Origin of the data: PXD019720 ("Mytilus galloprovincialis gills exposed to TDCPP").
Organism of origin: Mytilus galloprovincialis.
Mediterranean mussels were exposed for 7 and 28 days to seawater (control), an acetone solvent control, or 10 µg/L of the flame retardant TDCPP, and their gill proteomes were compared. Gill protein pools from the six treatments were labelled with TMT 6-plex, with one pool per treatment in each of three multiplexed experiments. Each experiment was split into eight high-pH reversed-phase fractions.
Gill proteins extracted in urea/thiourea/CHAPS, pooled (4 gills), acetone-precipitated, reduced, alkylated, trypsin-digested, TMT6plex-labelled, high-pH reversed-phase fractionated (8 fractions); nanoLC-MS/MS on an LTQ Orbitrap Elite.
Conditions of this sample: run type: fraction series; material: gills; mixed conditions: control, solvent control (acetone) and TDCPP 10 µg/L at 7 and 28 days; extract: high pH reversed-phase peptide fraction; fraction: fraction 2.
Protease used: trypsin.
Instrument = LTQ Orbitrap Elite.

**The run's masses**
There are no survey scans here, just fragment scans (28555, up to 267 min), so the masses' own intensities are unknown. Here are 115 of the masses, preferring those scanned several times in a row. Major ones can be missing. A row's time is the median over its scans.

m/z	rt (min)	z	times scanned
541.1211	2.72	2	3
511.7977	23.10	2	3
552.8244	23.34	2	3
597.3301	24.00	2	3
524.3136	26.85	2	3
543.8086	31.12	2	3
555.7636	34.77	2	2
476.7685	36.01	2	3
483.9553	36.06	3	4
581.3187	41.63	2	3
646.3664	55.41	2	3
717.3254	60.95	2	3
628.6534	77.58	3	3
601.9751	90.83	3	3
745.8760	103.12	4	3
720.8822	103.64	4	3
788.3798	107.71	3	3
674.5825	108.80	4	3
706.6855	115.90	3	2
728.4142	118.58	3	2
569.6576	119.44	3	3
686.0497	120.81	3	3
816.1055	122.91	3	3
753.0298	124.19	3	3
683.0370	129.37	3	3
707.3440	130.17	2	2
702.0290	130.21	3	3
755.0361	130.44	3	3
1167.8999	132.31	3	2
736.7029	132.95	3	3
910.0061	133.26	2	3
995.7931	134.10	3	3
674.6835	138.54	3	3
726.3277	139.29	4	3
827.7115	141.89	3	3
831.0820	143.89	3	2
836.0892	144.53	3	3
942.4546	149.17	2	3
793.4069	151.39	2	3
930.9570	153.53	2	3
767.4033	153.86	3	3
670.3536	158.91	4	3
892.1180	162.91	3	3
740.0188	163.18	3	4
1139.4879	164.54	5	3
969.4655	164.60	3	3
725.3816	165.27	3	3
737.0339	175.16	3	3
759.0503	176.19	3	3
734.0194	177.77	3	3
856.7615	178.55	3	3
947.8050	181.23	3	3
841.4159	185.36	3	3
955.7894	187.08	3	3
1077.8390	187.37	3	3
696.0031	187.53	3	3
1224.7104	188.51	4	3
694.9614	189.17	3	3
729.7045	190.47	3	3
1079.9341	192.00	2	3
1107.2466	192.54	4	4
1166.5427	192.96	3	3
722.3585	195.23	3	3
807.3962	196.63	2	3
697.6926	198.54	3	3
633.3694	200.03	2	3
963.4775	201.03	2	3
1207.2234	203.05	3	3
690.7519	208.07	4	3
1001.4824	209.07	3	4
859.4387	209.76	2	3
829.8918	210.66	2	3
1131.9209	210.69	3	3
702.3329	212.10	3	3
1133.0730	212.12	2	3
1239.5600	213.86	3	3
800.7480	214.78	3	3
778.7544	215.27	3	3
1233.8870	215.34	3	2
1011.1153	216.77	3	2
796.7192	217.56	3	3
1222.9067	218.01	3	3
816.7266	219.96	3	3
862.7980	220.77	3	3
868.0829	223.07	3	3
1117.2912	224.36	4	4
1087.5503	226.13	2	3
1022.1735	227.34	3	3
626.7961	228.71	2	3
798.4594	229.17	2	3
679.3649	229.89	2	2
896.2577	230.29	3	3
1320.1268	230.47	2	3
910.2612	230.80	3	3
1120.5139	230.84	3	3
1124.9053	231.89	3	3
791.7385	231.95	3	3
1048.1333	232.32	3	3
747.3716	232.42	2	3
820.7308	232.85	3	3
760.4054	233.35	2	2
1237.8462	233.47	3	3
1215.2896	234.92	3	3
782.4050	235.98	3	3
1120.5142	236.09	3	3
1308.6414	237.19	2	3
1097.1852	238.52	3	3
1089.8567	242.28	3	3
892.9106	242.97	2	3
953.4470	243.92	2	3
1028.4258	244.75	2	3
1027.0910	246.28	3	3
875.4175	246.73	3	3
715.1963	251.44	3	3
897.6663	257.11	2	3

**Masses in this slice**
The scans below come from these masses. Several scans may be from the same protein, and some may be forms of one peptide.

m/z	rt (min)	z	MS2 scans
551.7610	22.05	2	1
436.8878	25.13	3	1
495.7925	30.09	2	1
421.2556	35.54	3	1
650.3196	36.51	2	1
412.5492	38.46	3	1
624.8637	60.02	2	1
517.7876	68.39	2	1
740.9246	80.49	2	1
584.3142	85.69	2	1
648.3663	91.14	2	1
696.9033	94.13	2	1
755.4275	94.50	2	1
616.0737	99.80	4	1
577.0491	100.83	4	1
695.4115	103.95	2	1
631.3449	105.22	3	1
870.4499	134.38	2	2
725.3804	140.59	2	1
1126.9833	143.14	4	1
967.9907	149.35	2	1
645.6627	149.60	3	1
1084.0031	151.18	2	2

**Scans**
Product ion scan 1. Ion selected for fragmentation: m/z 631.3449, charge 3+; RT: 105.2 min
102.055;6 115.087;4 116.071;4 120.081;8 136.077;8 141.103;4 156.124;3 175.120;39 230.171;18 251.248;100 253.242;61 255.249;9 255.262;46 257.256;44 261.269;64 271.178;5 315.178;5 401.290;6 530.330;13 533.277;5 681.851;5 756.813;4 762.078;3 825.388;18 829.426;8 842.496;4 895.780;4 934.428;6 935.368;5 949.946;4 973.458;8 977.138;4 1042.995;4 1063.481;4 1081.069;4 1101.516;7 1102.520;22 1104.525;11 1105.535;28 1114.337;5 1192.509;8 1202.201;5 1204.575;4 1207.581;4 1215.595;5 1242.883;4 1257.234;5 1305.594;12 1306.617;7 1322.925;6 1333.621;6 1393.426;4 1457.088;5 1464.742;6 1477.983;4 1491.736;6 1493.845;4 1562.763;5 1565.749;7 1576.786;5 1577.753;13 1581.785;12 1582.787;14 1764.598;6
Interpreted peaks: {"175.120": "y1", "401.290": "y3", "530.330": "y4", "934.428": "y7", "1063.481": "y8", "1192.509": "y9", "1305.594": "y10", "681.851": "b7^2+", "1491.736": "b8", "271.178": "y2-17", "102.055": "E immonium", "230.171": "whole tag"}
Sequence: (+229.16)-K(+229.16)LEEC(+57.02)EDEILR (probable, 90%)
Protein: Dynein axonemal heavy chain 2 (MGAL_10B068513, A0A8B6HAM2)

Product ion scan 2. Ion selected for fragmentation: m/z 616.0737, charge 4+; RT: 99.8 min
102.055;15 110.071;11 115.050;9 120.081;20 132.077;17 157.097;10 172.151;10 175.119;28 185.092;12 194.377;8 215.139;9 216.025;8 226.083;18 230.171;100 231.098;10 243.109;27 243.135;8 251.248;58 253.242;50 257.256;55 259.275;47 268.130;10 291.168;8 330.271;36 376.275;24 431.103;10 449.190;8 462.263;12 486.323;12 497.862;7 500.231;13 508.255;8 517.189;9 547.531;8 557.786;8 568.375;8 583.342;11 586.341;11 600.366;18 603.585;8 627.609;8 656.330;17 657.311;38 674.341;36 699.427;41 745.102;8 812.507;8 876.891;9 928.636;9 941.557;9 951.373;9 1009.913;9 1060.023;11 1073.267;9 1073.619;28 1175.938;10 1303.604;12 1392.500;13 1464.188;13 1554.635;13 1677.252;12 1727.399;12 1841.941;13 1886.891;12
Interpreted peaks: {"175.119": "y1", "462.263": "y3", "674.341": "y5", "243.109": "b2", "600.366": "b3", "699.427": "b4", "812.507": "b5", "941.557": "b6", "656.330": "y5-18", "657.311": "y5-17", "1303.604": "y11-17", "226.083": "b2-17", "583.342": "b3-17", "500.231": "internal PDMR", "102.055": "E immonium", "120.081": "F immonium", "230.171": "whole tag"}
Sequence: NQK(+229.16)VIEEAPSTFVDPDMRR (probable, 90%)
Protein: Propionyl-CoA carboxylase alpha chain, mitochondrial (MGAL_10B025747, A0A8B6EHM7)

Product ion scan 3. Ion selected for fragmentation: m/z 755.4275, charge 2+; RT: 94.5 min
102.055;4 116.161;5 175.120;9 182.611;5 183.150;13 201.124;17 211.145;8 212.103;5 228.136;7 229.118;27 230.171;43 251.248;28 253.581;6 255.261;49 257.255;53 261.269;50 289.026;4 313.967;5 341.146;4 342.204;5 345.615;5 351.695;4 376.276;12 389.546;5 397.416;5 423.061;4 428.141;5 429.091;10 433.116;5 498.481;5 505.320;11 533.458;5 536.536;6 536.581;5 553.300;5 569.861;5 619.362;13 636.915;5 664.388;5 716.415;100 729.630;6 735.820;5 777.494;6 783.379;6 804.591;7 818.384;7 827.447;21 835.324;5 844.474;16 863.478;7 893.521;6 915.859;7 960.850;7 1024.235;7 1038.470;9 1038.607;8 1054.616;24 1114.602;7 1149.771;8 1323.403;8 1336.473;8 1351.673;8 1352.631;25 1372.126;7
Interpreted peaks: {"376.276": "y1", "505.320": "y2", "619.362": "y3", "716.415": "y4", "844.474": "y5", "1054.616": "y7", "229.118": "b2", "342.204": "b3", "553.300": "b5", "827.447": "y5-17", "201.124": "a2", "341.146": "internal PNE", "102.055": "E immonium", "230.171": "whole tag"}
Sequence: VELNPIQPNEK(+229.16) (confident, 99%)
Protein: Thymosin beta (MGAL_10B004180, A0A8B6DGC1)

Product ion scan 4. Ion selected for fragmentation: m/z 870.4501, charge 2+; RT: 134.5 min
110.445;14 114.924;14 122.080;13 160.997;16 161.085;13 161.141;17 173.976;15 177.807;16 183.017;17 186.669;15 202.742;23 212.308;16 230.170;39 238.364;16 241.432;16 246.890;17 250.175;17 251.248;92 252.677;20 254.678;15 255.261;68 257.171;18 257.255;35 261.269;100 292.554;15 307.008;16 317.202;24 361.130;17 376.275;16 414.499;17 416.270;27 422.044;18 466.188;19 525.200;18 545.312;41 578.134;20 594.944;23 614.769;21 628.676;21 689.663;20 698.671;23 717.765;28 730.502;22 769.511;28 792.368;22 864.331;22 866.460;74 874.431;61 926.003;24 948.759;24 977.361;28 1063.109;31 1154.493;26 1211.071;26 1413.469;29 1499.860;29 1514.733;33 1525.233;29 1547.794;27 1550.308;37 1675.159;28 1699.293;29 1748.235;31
Interpreted peaks: {"376.275": "y1", "866.460": "y5", "317.202": "b1", "416.270": "b2", "545.312": "b3", "874.431": "b6", "230.170": "whole tag"}
Sequence: (+229.16)-SVEVDDPDFMK(+229.16) (possible, 55%)
Protein: a variant or close relative of Steroid 21-hydroxylase (MGAL_10B020497, A0A8B6CKP9), if the peptide is right

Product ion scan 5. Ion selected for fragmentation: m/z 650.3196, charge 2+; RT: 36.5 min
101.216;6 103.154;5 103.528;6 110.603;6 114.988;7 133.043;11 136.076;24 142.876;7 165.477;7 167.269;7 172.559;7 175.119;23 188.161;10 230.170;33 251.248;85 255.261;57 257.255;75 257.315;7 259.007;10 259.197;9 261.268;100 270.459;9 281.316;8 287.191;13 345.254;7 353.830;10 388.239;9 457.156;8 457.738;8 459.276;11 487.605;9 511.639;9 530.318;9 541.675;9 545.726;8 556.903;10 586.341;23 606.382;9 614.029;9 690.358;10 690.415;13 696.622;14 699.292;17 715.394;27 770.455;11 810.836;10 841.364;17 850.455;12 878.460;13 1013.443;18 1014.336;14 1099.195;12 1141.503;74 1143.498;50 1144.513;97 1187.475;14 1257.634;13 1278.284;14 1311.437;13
Interpreted peaks: {"175.119": "y1", "699.292": "y6", "841.364": "y8", "1013.443": "y10", "287.191": "b1", "388.239": "b2", "459.276": "b3", "530.318": "b4", "715.394": "b7", "878.460": "b8", "259.197": "a1", "133.043": "C(cam) immonium", "136.076": "Y immonium", "230.170": "whole tag"}
Sequence: (+229.16)-GTAAAGGYC(+57.02)SR (confident, 99%)
Protein: Methyltransferase type 11 domain-containing protein (MGAL_10B010364, A0A8B6C7T2)

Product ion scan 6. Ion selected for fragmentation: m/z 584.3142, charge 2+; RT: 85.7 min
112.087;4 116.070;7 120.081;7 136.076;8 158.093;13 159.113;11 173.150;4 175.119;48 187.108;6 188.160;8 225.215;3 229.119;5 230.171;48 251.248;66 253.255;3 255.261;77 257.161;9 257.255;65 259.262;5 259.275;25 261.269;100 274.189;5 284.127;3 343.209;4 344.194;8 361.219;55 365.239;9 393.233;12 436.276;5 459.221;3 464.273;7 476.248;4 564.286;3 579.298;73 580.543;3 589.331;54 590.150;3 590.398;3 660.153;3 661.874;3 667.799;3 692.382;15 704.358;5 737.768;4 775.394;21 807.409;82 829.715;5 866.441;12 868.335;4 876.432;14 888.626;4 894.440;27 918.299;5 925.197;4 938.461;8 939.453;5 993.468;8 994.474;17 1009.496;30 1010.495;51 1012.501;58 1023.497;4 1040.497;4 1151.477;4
Interpreted peaks: {"175.119": "y1", "274.189": "y2", "361.219": "y3", "476.248": "y4", "589.331": "y5", "704.358": "y6", "775.394": "y7", "393.233": "b1", "464.273": "b2", "579.298": "b3", "692.382": "b4", "807.409": "b5", "894.440": "b6", "158.093": "y1-17", "257.161": "y2-17", "343.209": "y3-18", "344.194": "y3-17", "459.221": "y4-17", "876.432": "b6-18", "365.239": "a1", "436.276": "a2", "866.441": "a6", "159.113": "internal SV-28", "187.108": "internal SV", "229.119": "internal DI", "112.087": "R-17 immonium", "136.076": "Y immonium", "230.171": "whole tag"}
Sequence: (+229.16)-YADIDSVR (confident, 99%)
Protein: Thioredoxin domain-containing protein 5 (MGAL_10B041593, A0A8B6BT38)

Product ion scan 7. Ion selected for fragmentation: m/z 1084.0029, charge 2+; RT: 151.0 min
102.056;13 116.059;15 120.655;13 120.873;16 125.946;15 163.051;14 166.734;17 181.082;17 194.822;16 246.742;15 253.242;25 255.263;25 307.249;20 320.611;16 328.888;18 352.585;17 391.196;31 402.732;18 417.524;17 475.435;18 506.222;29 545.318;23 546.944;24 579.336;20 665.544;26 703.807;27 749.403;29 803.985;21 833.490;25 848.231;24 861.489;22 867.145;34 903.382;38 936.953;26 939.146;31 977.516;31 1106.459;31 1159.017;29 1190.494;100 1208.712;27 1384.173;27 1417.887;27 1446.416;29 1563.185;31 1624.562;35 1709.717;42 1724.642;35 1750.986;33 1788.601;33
Interpreted peaks: {"977.516": "y8", "1709.717": "y16", "545.318": "b3", "1190.494": "b10", "903.382": "y17-17^2+", "102.056": "E immonium"}
Sequence: (+229.16)-DISGEGGDDDDNYVLTPR (possible, 60%)
Protein: MADS-box transcription enhancer factor 2A (MGAL_10B044649, A0A8B6FEN9), if the peptide is right

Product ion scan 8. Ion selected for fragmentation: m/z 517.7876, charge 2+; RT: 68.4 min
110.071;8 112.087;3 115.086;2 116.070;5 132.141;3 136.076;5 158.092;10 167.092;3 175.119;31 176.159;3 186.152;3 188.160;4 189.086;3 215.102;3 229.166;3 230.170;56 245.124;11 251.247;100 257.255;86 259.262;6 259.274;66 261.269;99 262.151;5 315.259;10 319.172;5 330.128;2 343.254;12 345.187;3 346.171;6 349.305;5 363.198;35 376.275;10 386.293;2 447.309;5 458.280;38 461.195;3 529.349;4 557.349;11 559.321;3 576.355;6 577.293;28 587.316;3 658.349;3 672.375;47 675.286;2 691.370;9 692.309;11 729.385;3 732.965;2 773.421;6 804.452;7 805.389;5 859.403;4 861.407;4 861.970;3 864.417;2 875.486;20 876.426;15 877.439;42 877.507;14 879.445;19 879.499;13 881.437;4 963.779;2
Interpreted peaks: {"175.119": "y1", "262.151": "y2", "363.198": "y3", "577.293": "y5", "343.254": "b1", "458.280": "b2", "557.349": "b3", "672.375": "b4", "773.421": "b5", "158.092": "y1-17", "245.124": "y2-17", "345.187": "y3-18", "346.171": "y3-17", "461.195": "y4-17", "675.286": "y6-17", "315.259": "a1", "529.349": "a3", "330.128": "internal DVD", "112.087": "R-17 immonium", "230.170": "whole tag"}
Sequence: (+229.16)-LDVDTSR (confident, 98%)
Protein: Transglutaminase 1 (MGAL_10B082882, A0A8B6EMR0)

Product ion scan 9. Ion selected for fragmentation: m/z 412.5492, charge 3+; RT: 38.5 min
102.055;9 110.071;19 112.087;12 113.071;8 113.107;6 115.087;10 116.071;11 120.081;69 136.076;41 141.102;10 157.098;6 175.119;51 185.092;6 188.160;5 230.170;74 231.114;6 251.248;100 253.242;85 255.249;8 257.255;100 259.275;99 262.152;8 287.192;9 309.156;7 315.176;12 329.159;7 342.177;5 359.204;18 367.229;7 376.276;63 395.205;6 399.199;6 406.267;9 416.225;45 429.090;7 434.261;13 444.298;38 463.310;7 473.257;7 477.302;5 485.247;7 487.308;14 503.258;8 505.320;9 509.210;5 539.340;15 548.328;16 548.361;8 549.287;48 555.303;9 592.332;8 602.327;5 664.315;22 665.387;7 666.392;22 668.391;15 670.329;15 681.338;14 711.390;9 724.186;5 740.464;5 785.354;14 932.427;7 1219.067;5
Interpreted peaks: {"175.119": "y1", "262.152": "y2", "359.204": "y3", "416.225": "y4", "287.192": "b1", "434.261": "b2", "549.287": "b3", "664.315": "b4", "342.177": "y3-17", "399.199": "y4-17", "555.303": "y5-17", "670.329": "y6-17", "785.354": "y7-17", "932.427": "y8-17", "406.267": "a2", "329.159": "internal DRG", "112.087": "R-17 immonium", "120.081": "F immonium", "230.170": "whole tag"}
Sequence: (+229.16)-GFDDRGPSR (confident, 99%)
Protein: Translation initiation factor 4B (MGAL_10B052296, A0A8B6EXI2)

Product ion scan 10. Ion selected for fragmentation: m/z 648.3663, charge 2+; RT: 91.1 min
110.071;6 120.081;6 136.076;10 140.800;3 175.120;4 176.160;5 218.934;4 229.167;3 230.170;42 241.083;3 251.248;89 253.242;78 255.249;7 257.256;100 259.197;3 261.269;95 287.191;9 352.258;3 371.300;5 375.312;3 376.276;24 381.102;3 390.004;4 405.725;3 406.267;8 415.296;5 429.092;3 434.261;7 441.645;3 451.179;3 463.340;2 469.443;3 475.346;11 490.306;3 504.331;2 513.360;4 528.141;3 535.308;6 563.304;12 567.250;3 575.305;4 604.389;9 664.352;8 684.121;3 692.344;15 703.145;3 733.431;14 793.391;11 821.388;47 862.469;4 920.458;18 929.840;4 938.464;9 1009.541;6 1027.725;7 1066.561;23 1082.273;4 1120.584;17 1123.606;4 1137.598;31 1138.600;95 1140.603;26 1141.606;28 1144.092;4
Interpreted peaks: {"376.276": "y1", "475.346": "y2", "604.389": "y3", "733.431": "y4", "862.469": "y5", "1009.541": "y6", "287.191": "b1", "434.261": "b2", "563.304": "b3", "692.344": "b4", "821.388": "b5", "920.458": "b6", "259.197": "a1", "406.267": "a2", "535.308": "a3", "664.352": "a4", "793.391": "a5", "120.081": "F immonium", "230.170": "whole tag"}
Sequence: (+229.16)-GFEEEVK(+229.16) (probable, 90%)
Protein: Non-homologous end-joining factor 1 (MGAL_10B068225, A0A8B6CY54)

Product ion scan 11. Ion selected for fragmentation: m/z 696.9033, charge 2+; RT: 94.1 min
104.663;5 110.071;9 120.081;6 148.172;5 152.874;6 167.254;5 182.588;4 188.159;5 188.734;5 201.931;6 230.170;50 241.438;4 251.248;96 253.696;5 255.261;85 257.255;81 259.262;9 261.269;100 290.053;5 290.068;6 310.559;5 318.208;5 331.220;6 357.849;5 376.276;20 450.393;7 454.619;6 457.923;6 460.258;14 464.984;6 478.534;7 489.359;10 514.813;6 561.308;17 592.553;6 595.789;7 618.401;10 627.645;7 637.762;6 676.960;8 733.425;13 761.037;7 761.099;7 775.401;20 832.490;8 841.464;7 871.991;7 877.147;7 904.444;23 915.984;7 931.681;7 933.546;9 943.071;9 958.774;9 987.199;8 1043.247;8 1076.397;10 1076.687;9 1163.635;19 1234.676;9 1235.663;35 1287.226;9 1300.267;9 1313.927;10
Interpreted peaks: {"376.276": "y1", "489.359": "y2", "618.401": "y3", "733.425": "y4", "832.490": "y5", "933.546": "y6", "331.220": "b1", "460.258": "b2", "561.308": "b3", "775.401": "b5", "904.444": "b6", "230.170": "whole tag"}
Sequence: (+229.16)-TETVDELK(+229.16) (confident, 98%)
Protein: non-specific serine/threonine protein kinase (MGAL_10B038689, A0A8B6E8L2)

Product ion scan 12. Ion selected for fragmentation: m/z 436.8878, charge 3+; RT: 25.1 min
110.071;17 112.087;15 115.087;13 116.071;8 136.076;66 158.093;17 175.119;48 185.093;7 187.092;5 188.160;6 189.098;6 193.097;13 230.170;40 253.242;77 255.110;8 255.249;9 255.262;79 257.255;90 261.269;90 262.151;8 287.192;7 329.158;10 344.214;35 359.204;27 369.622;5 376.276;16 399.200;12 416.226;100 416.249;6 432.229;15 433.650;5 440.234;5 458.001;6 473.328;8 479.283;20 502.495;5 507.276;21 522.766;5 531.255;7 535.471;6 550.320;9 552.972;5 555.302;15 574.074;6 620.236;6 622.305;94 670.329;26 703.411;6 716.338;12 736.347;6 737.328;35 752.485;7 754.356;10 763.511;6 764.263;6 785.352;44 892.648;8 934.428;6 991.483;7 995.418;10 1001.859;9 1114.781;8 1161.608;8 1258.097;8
Interpreted peaks: {"175.119": "y1", "262.151": "y2", "359.204": "y3", "416.226": "y4", "287.192": "b1", "344.214": "b2", "507.276": "b3", "622.305": "b4", "737.328": "b5", "158.093": "y1-17", "399.200": "y4-17", "555.302": "y5-17", "670.329": "y6-17", "785.352": "y7-17", "479.283": "a3", "185.093": "internal PS", "329.158": "internal DRG", "112.087": "R-17 immonium", "136.076": "Y immonium", "230.170": "whole tag"}
Sequence: (+229.16)-GGYDDRGPSR (confident, 99%)
Protein: Translation initiation factor 4B (MGAL_10B052296, A0A8B6EXI2)

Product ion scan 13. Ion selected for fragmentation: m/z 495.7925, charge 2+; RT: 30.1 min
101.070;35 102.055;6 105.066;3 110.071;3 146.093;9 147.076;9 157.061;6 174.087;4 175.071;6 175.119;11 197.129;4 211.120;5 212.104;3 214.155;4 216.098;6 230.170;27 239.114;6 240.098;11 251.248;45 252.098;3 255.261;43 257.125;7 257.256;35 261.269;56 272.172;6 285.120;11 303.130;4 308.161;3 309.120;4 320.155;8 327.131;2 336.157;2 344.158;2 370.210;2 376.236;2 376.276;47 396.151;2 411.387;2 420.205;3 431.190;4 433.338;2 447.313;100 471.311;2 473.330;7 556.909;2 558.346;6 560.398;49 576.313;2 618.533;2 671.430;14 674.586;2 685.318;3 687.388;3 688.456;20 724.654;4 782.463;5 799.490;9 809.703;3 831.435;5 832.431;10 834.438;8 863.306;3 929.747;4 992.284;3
Interpreted peaks: {"376.276": "y1", "447.313": "y2", "560.398": "y3", "688.456": "y4", "175.071": "b2", "303.130": "b3", "431.190": "b4", "671.430": "y4-17", "799.490": "y5-17", "157.061": "b2-18", "285.120": "b3-18", "147.076": "a2", "344.158": "internal SQQ", "370.210": "internal QQL", "101.070": "Q immonium", "230.170": "whole tag"}
Sequence: SSQQLAK(+229.16) (confident, 98%)
Protein: Uncharacterized protein (MGAL_10B026612, A0A8B6GEI5)

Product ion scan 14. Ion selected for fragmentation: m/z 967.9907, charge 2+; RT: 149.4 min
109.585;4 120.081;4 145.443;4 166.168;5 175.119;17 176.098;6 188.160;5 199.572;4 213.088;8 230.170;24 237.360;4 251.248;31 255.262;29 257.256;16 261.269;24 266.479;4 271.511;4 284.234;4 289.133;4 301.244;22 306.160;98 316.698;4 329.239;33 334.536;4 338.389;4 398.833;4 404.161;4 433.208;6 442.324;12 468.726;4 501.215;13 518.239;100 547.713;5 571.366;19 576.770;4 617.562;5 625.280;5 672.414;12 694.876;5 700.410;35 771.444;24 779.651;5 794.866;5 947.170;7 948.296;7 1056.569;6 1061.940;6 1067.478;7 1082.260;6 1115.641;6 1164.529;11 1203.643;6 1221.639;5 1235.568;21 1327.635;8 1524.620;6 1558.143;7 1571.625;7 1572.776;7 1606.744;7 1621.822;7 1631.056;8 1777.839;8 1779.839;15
Interpreted peaks: {"175.119": "y1", "306.160": "y2", "518.239": "y4", "1067.478": "y9", "1164.529": "y10", "1235.568": "y11", "1606.744": "y14", "329.239": "b1", "442.324": "b2", "571.366": "b3", "700.410": "b4", "771.444": "b5", "1056.569": "b8", "1203.643": "b9", "289.133": "y2-17", "404.161": "y3-17", "501.215": "y4-17", "794.866": "y14-18^2+", "301.244": "a1", "672.414": "a4", "213.088": "internal DP", "433.208": "internal PSTF", "120.081": "F immonium", "230.170": "whole tag"}
Sequence: (+229.16)-VIEEAPSTFVDPDMR (confident, 99%)
Protein: Propionyl-CoA carboxylase alpha chain, mitochondrial (MGAL_10B025747, A0A8B6EHM7)

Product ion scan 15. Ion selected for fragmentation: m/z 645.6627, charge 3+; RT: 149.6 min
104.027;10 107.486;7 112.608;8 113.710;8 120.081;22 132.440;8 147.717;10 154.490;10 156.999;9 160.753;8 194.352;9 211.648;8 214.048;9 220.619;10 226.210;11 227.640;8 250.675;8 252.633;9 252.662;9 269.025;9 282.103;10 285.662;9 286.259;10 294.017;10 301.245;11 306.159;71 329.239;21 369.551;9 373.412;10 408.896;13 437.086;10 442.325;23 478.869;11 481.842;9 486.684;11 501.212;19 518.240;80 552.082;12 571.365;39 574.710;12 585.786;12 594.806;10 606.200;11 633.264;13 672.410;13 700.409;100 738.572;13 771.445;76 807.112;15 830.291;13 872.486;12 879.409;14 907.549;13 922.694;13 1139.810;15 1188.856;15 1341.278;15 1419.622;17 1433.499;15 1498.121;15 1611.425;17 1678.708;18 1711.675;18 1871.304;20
Same neutral mass as scan 14, at another charge and at about the same time. The peaks in common include that scan's b1, b2, b3, b4, b5, y2 and y4.
Interpreted peaks: {"306.159": "y2", "518.240": "y4", "633.264": "y5", "879.409": "y7", "329.239": "b1", "442.325": "b2", "571.365": "b3", "700.409": "b4", "771.445": "b5", "501.212": "y4-17", "301.245": "a1", "672.410": "a4", "120.081": "F immonium"}
Sequence: (+229.16)-VIEEAPSTFVDPDMR (confident, 99%)
Protein: Propionyl-CoA carboxylase alpha chain, mitochondrial (MGAL_10B025747, A0A8B6EHM7)

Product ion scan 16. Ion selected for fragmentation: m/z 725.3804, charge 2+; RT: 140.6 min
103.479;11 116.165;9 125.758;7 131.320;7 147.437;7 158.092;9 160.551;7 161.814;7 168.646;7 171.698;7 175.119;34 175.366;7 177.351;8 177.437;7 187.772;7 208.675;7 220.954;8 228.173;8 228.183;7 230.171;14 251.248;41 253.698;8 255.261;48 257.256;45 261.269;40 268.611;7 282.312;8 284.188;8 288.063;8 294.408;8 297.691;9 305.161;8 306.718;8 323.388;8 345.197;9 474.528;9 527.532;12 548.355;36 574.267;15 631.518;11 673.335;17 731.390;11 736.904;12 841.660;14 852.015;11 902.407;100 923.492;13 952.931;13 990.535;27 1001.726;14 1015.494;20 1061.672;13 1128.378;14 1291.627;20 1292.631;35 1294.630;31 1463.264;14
Interpreted peaks: {"175.119": "y1", "548.355": "y4", "990.535": "y9", "345.197": "b1", "574.267": "b4", "673.335": "b5", "902.407": "b7", "1015.494": "b8", "158.092": "y1-17", "305.161": "y2-17", "230.171": "whole tag"}
Sequence: (+229.16)-DDGGVNDLIFR (probable, 95%)
Protein: Methyltransferase FkbM domain-containing protein (MGAL_10B003049, A0A8B6GH22)

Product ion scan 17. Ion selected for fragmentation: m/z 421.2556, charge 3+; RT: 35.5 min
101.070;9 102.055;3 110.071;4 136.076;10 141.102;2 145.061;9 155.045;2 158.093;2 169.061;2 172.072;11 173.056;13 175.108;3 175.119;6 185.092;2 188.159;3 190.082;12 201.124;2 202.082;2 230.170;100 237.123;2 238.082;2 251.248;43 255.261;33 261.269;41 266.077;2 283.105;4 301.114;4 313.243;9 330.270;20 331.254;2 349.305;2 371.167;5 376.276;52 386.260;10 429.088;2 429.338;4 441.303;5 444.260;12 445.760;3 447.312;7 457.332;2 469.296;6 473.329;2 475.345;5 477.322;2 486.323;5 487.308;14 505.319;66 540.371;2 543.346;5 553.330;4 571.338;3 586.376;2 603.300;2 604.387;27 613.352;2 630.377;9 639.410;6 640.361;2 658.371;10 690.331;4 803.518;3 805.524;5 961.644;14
Interpreted peaks: {"376.276": "y1", "505.319": "y2", "604.387": "y3", "961.644": "y4", "173.056": "b2", "301.114": "b3", "658.371": "b4", "487.308": "y2-18", "586.376": "y3-18", "155.045": "b2-18", "283.105": "b3-18", "640.361": "b4-18", "145.061": "a2", "630.377": "a4", "543.346": "internal GQK(+229.16)", "101.070": "Q immonium", "102.055": "E immonium", "230.170": "whole tag"}
Sequence: DGQK(+229.16)VEK(+229.16) (confident, 99%)
Protein: Thioredoxin domain-containing protein 5 (MGAL_10B041593, A0A8B6BT38)

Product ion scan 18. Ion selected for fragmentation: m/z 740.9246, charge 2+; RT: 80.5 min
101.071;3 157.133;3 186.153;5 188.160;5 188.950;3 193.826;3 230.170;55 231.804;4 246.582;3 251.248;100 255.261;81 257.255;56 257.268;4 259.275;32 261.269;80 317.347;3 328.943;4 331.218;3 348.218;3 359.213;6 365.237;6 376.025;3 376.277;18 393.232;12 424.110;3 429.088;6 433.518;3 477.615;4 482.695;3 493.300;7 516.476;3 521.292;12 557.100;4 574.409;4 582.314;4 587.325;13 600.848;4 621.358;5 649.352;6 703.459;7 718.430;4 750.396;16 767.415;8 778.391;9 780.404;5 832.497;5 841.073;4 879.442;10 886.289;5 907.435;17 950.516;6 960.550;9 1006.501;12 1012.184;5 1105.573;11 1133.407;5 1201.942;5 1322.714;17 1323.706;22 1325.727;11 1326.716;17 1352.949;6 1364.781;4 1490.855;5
Interpreted peaks: {"376.277": "y1", "574.409": "y3", "703.459": "y4", "832.497": "y5", "960.550": "y6", "393.232": "b1", "521.292": "b2", "649.352": "b3", "778.391": "b4", "907.435": "b5", "1006.501": "b6", "1105.573": "b7", "365.237": "a1", "493.300": "a2", "621.358": "a3", "750.396": "a4", "879.442": "a5", "101.071": "Q immonium", "230.170": "whole tag"}
Sequence: (+229.16)-YQQEEVVK(+229.16) (probable, 95%)
Protein: BTB/POZ domain-containing protein 16 (MGAL_10B092094, A0A8B6BHP5)

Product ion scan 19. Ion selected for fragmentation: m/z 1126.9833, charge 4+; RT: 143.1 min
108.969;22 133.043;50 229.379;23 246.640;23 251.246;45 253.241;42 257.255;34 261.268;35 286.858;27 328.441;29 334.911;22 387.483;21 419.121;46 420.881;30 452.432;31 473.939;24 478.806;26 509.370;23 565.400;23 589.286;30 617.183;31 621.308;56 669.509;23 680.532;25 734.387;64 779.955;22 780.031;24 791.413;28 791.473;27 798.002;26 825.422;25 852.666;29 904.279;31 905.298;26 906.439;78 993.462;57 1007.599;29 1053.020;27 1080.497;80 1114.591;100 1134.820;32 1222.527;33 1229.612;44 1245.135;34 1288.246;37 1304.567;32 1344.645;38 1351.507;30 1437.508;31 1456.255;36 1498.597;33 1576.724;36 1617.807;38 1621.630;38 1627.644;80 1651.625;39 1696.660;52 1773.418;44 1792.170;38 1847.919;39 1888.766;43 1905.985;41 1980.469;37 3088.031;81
Interpreted peaks: {"791.473": "y4", "1114.591": "y7", "1229.612": "y8", "1344.645": "y9", "621.308": "b3", "734.387": "b4", "791.413": "b5", "906.439": "b6", "993.462": "b7", "1080.497": "b8", "1498.597": "b11", "1627.644": "b12", "1222.527": "b9-18", "419.121": "internal C(+57.02)EE", "133.043": "C(cam) immonium"}
Sequence: (+229.16)-DFEIGDSSC(+57.02)EEEC(+57.02)IPGC(+57.02)QC(+57.02)PDGEFLDDHGEC(+57.02)VK(+229.16)R (probable, 90%)
Protein: SCO-spondin (MGAL_10B040589, A0A8B6DPQ0)

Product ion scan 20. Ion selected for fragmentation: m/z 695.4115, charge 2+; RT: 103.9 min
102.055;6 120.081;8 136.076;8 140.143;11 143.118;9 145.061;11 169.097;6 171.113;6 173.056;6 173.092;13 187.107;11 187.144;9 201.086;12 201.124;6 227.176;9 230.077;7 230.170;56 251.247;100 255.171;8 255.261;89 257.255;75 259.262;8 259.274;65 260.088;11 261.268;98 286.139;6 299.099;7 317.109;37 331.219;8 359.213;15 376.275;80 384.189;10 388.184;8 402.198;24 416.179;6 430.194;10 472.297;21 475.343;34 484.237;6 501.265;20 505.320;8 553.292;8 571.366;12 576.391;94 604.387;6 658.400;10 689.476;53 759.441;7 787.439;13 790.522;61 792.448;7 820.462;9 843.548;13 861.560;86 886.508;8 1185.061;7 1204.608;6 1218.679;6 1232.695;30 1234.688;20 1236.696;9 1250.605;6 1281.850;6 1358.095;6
Interpreted peaks: {"376.275": "y1", "475.343": "y2", "576.391": "y3", "689.476": "y4", "790.522": "y5", "861.560": "y6", "187.107": "b2", "416.179": "b5", "843.548": "y6-18", "169.097": "b2-18", "388.184": "a5", "230.077": "internal GDG", "260.088": "internal SGD", "286.139": "internal DGI", "317.109": "internal SGDG", "230.170": "whole tag"}
Sequence: VSGDGIATITVK(+229.16) (confident, 99%)
Protein: SCO-spondin (MGAL_10B040589, A0A8B6DPQ0)

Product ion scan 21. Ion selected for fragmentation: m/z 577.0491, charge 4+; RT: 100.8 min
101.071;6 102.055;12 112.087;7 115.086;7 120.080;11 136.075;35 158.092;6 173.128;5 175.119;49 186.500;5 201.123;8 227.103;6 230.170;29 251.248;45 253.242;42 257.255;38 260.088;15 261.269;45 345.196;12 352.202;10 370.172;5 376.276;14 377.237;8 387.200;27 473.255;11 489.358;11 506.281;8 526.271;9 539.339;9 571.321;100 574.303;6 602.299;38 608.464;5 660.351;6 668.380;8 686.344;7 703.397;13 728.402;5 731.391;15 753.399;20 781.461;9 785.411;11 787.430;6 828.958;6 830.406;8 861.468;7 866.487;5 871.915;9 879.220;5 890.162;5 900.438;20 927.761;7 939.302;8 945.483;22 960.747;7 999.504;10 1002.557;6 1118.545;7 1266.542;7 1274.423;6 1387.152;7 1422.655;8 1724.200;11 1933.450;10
Interpreted peaks: {"175.119": "y1", "387.200": "y3", "660.351": "y11^2+", "345.196": "b1", "473.255": "b2", "602.299": "b3", "830.406": "b5", "1422.655": "b10", "158.092": "y1-17", "370.172": "y3-17", "526.271": "y4-17", "753.399": "y6-17", "866.487": "y7-17", "999.504": "b15-18^2+", "574.303": "a3", "101.071": "Q immonium", "102.055": "E immonium", "112.087": "R-17 immonium", "136.075": "Y immonium", "230.170": "whole tag"}
Sequence: (+229.16)-DQEVERGESYLNLRPDR (confident, 98%)
Protein: Aconitate hydratase, mitochondrial (MGAL_10B008954, A0A8B6CGZ3)

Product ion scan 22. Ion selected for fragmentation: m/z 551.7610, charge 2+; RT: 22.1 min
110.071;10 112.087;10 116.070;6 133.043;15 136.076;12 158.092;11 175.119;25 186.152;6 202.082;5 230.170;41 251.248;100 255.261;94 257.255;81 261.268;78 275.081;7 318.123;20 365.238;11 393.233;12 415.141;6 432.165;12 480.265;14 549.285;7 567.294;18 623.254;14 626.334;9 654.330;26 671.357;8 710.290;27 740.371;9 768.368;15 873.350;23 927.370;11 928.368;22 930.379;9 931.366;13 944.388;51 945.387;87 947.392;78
Interpreted peaks: {"175.119": "y1", "623.254": "y5", "710.290": "y6", "393.233": "b1", "480.265": "b2", "567.294": "b3", "654.330": "b4", "768.368": "b5", "158.092": "y1-17", "318.123": "y2-17", "432.165": "y3-17", "549.285": "b3-18", "365.238": "a1", "626.334": "a4", "112.087": "R-17 immonium", "133.043": "C(cam) immonium", "136.076": "Y immonium", "230.170": "whole tag"}
Sequence: (+229.16)-YSSSNC(+57.02)R (probable, 95%)
Protein: Transglutaminase 1 (MGAL_10B082882, A0A8B6EMR0)

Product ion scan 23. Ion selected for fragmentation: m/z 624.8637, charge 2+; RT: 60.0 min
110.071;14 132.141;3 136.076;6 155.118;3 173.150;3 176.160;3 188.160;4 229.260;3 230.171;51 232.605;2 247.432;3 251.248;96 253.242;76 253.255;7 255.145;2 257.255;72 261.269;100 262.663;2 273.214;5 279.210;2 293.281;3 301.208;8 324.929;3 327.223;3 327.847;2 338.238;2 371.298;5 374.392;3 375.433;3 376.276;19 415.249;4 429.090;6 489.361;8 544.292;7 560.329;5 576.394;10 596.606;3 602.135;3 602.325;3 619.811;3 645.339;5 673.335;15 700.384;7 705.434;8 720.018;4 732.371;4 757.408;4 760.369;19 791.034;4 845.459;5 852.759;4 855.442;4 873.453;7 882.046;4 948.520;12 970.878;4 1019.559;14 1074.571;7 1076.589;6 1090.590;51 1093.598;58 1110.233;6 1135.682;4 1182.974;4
Interpreted peaks: no ion series assigned
Sequence: no confident match

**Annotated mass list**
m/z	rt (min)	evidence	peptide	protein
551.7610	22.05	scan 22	(+229.16)-YSSSNC(+57.02)R	Transglutaminase 1 (A0A8B6EMR0)
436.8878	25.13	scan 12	(+229.16)-GGYDDRGPSR	Translation initiation factor 4B (A0A8B6EXI2)
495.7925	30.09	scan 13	SSQQLAK(+229.16)	Uncharacterized protein (A0A8B6GEI5)
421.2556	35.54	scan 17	DGQK(+229.16)VEK(+229.16)	Thioredoxin domain-containing protein 5 (A0A8B6BT38)
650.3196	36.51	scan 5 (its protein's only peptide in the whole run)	(+229.16)-GTAAAGGYC(+57.02)SR	Methyltransferase type 11 domain-containing protein (A0A8B6C7T2) (rests on one peptide)
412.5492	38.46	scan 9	(+229.16)-GFDDRGPSR	Translation initiation factor 4B (A0A8B6EXI2)
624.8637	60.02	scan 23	unassigned	-
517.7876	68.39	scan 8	(+229.16)-LDVDTSR	Transglutaminase 1 (A0A8B6EMR0)
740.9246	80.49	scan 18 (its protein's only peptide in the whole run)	(+229.16)-YQQEEVVK(+229.16)	BTB/POZ domain-containing protein 16 (A0A8B6BHP5) (rests on one peptide)
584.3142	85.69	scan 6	(+229.16)-YADIDSVR	Thioredoxin domain-containing protein 5 (A0A8B6BT38)
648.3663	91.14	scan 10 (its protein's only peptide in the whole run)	(+229.16)-GFEEEVK(+229.16)	Non-homologous end-joining factor 1 (A0A8B6CY54) (rests on one peptide)
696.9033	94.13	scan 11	(+229.16)-TETVDELK(+229.16)	non-specific serine/threonine protein kinase (A0A8B6E8L2)
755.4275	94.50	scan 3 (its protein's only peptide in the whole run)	VELNPIQPNEK(+229.16)	Thymosin beta (A0A8B6DGC1) (rests on one peptide)
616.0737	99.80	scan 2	NQK(+229.16)VIEEAPSTFVDPDMRR	Propionyl-CoA carboxylase alpha chain, mitochondrial (A0A8B6EHM7)
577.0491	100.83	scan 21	(+229.16)-DQEVERGESYLNLRPDR	Aconitate hydratase, mitochondrial (A0A8B6CGZ3)
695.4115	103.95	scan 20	VSGDGIATITVK(+229.16)	SCO-spondin (A0A8B6DPQ0)
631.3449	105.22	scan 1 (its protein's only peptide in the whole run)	(+229.16)-K(+229.16)LEEC(+57.02)EDEILR	Dynein axonemal heavy chain 2 (A0A8B6HAM2) (rests on one peptide)
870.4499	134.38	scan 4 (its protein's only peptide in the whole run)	(+229.16)-SVEVDDPDFMK(+229.16) (uncertain)	a variant or close relative of Steroid 21-hydroxylase (A0A8B6CKP9), if the peptide is right (rests on one peptide)
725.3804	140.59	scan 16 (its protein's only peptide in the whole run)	(+229.16)-DDGGVNDLIFR	Methyltransferase FkbM domain-containing protein (A0A8B6GH22) (rests on one peptide)
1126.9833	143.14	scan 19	(+229.16)-DFEIGDSSC(+57.02)EEEC(+57.02)IPGC(+57.02)QC(+57.02)PDGEFLDDHGEC(+57.02)VK(+229.16)R	SCO-spondin (A0A8B6DPQ0)
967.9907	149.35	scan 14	(+229.16)-VIEEAPSTFVDPDMR	Propionyl-CoA carboxylase alpha chain, mitochondrial (A0A8B6EHM7)
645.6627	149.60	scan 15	(+229.16)-VIEEAPSTFVDPDMR	Propionyl-CoA carboxylase alpha chain, mitochondrial (A0A8B6EHM7)
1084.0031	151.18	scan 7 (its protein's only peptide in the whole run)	(+229.16)-DISGEGGDDDDNYVLTPR (uncertain)	MADS-box transcription enhancer factor 2A (A0A8B6FEN9), if the peptide is right (rests on one peptide)

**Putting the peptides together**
- Scans 2, 14 and 15: 2 peptides of Propionyl-CoA carboxylase alpha chain, mitochondrial (MGAL_10B025747, A0A8B6EHM7). These scans cover residues 475-493 of its 908 residues.
- Scans 6 and 17: 2 peptides of Thioredoxin domain-containing protein 5 (MGAL_10B041593, A0A8B6BT38). These scans cover residues 230-236 and 324-331 of its 517 residues.
- Scans 8 and 22: 2 peptides of Transglutaminase 1 (MGAL_10B082882, A0A8B6EMR0). These scans cover residues 29-35 and 588-594 of its 880 residues.
- Scans 9 and 12: 2 peptides of Translation initiation factor 4B (MGAL_10B052296, A0A8B6EXI2). These scans cover residues 282-300 of its 451 residues.
- Scans 19 and 20: 2 peptides of SCO-spondin (MGAL_10B040589, A0A8B6DPQ0). These scans cover residues 912-945 and 2171-2182 of its 4032 residues.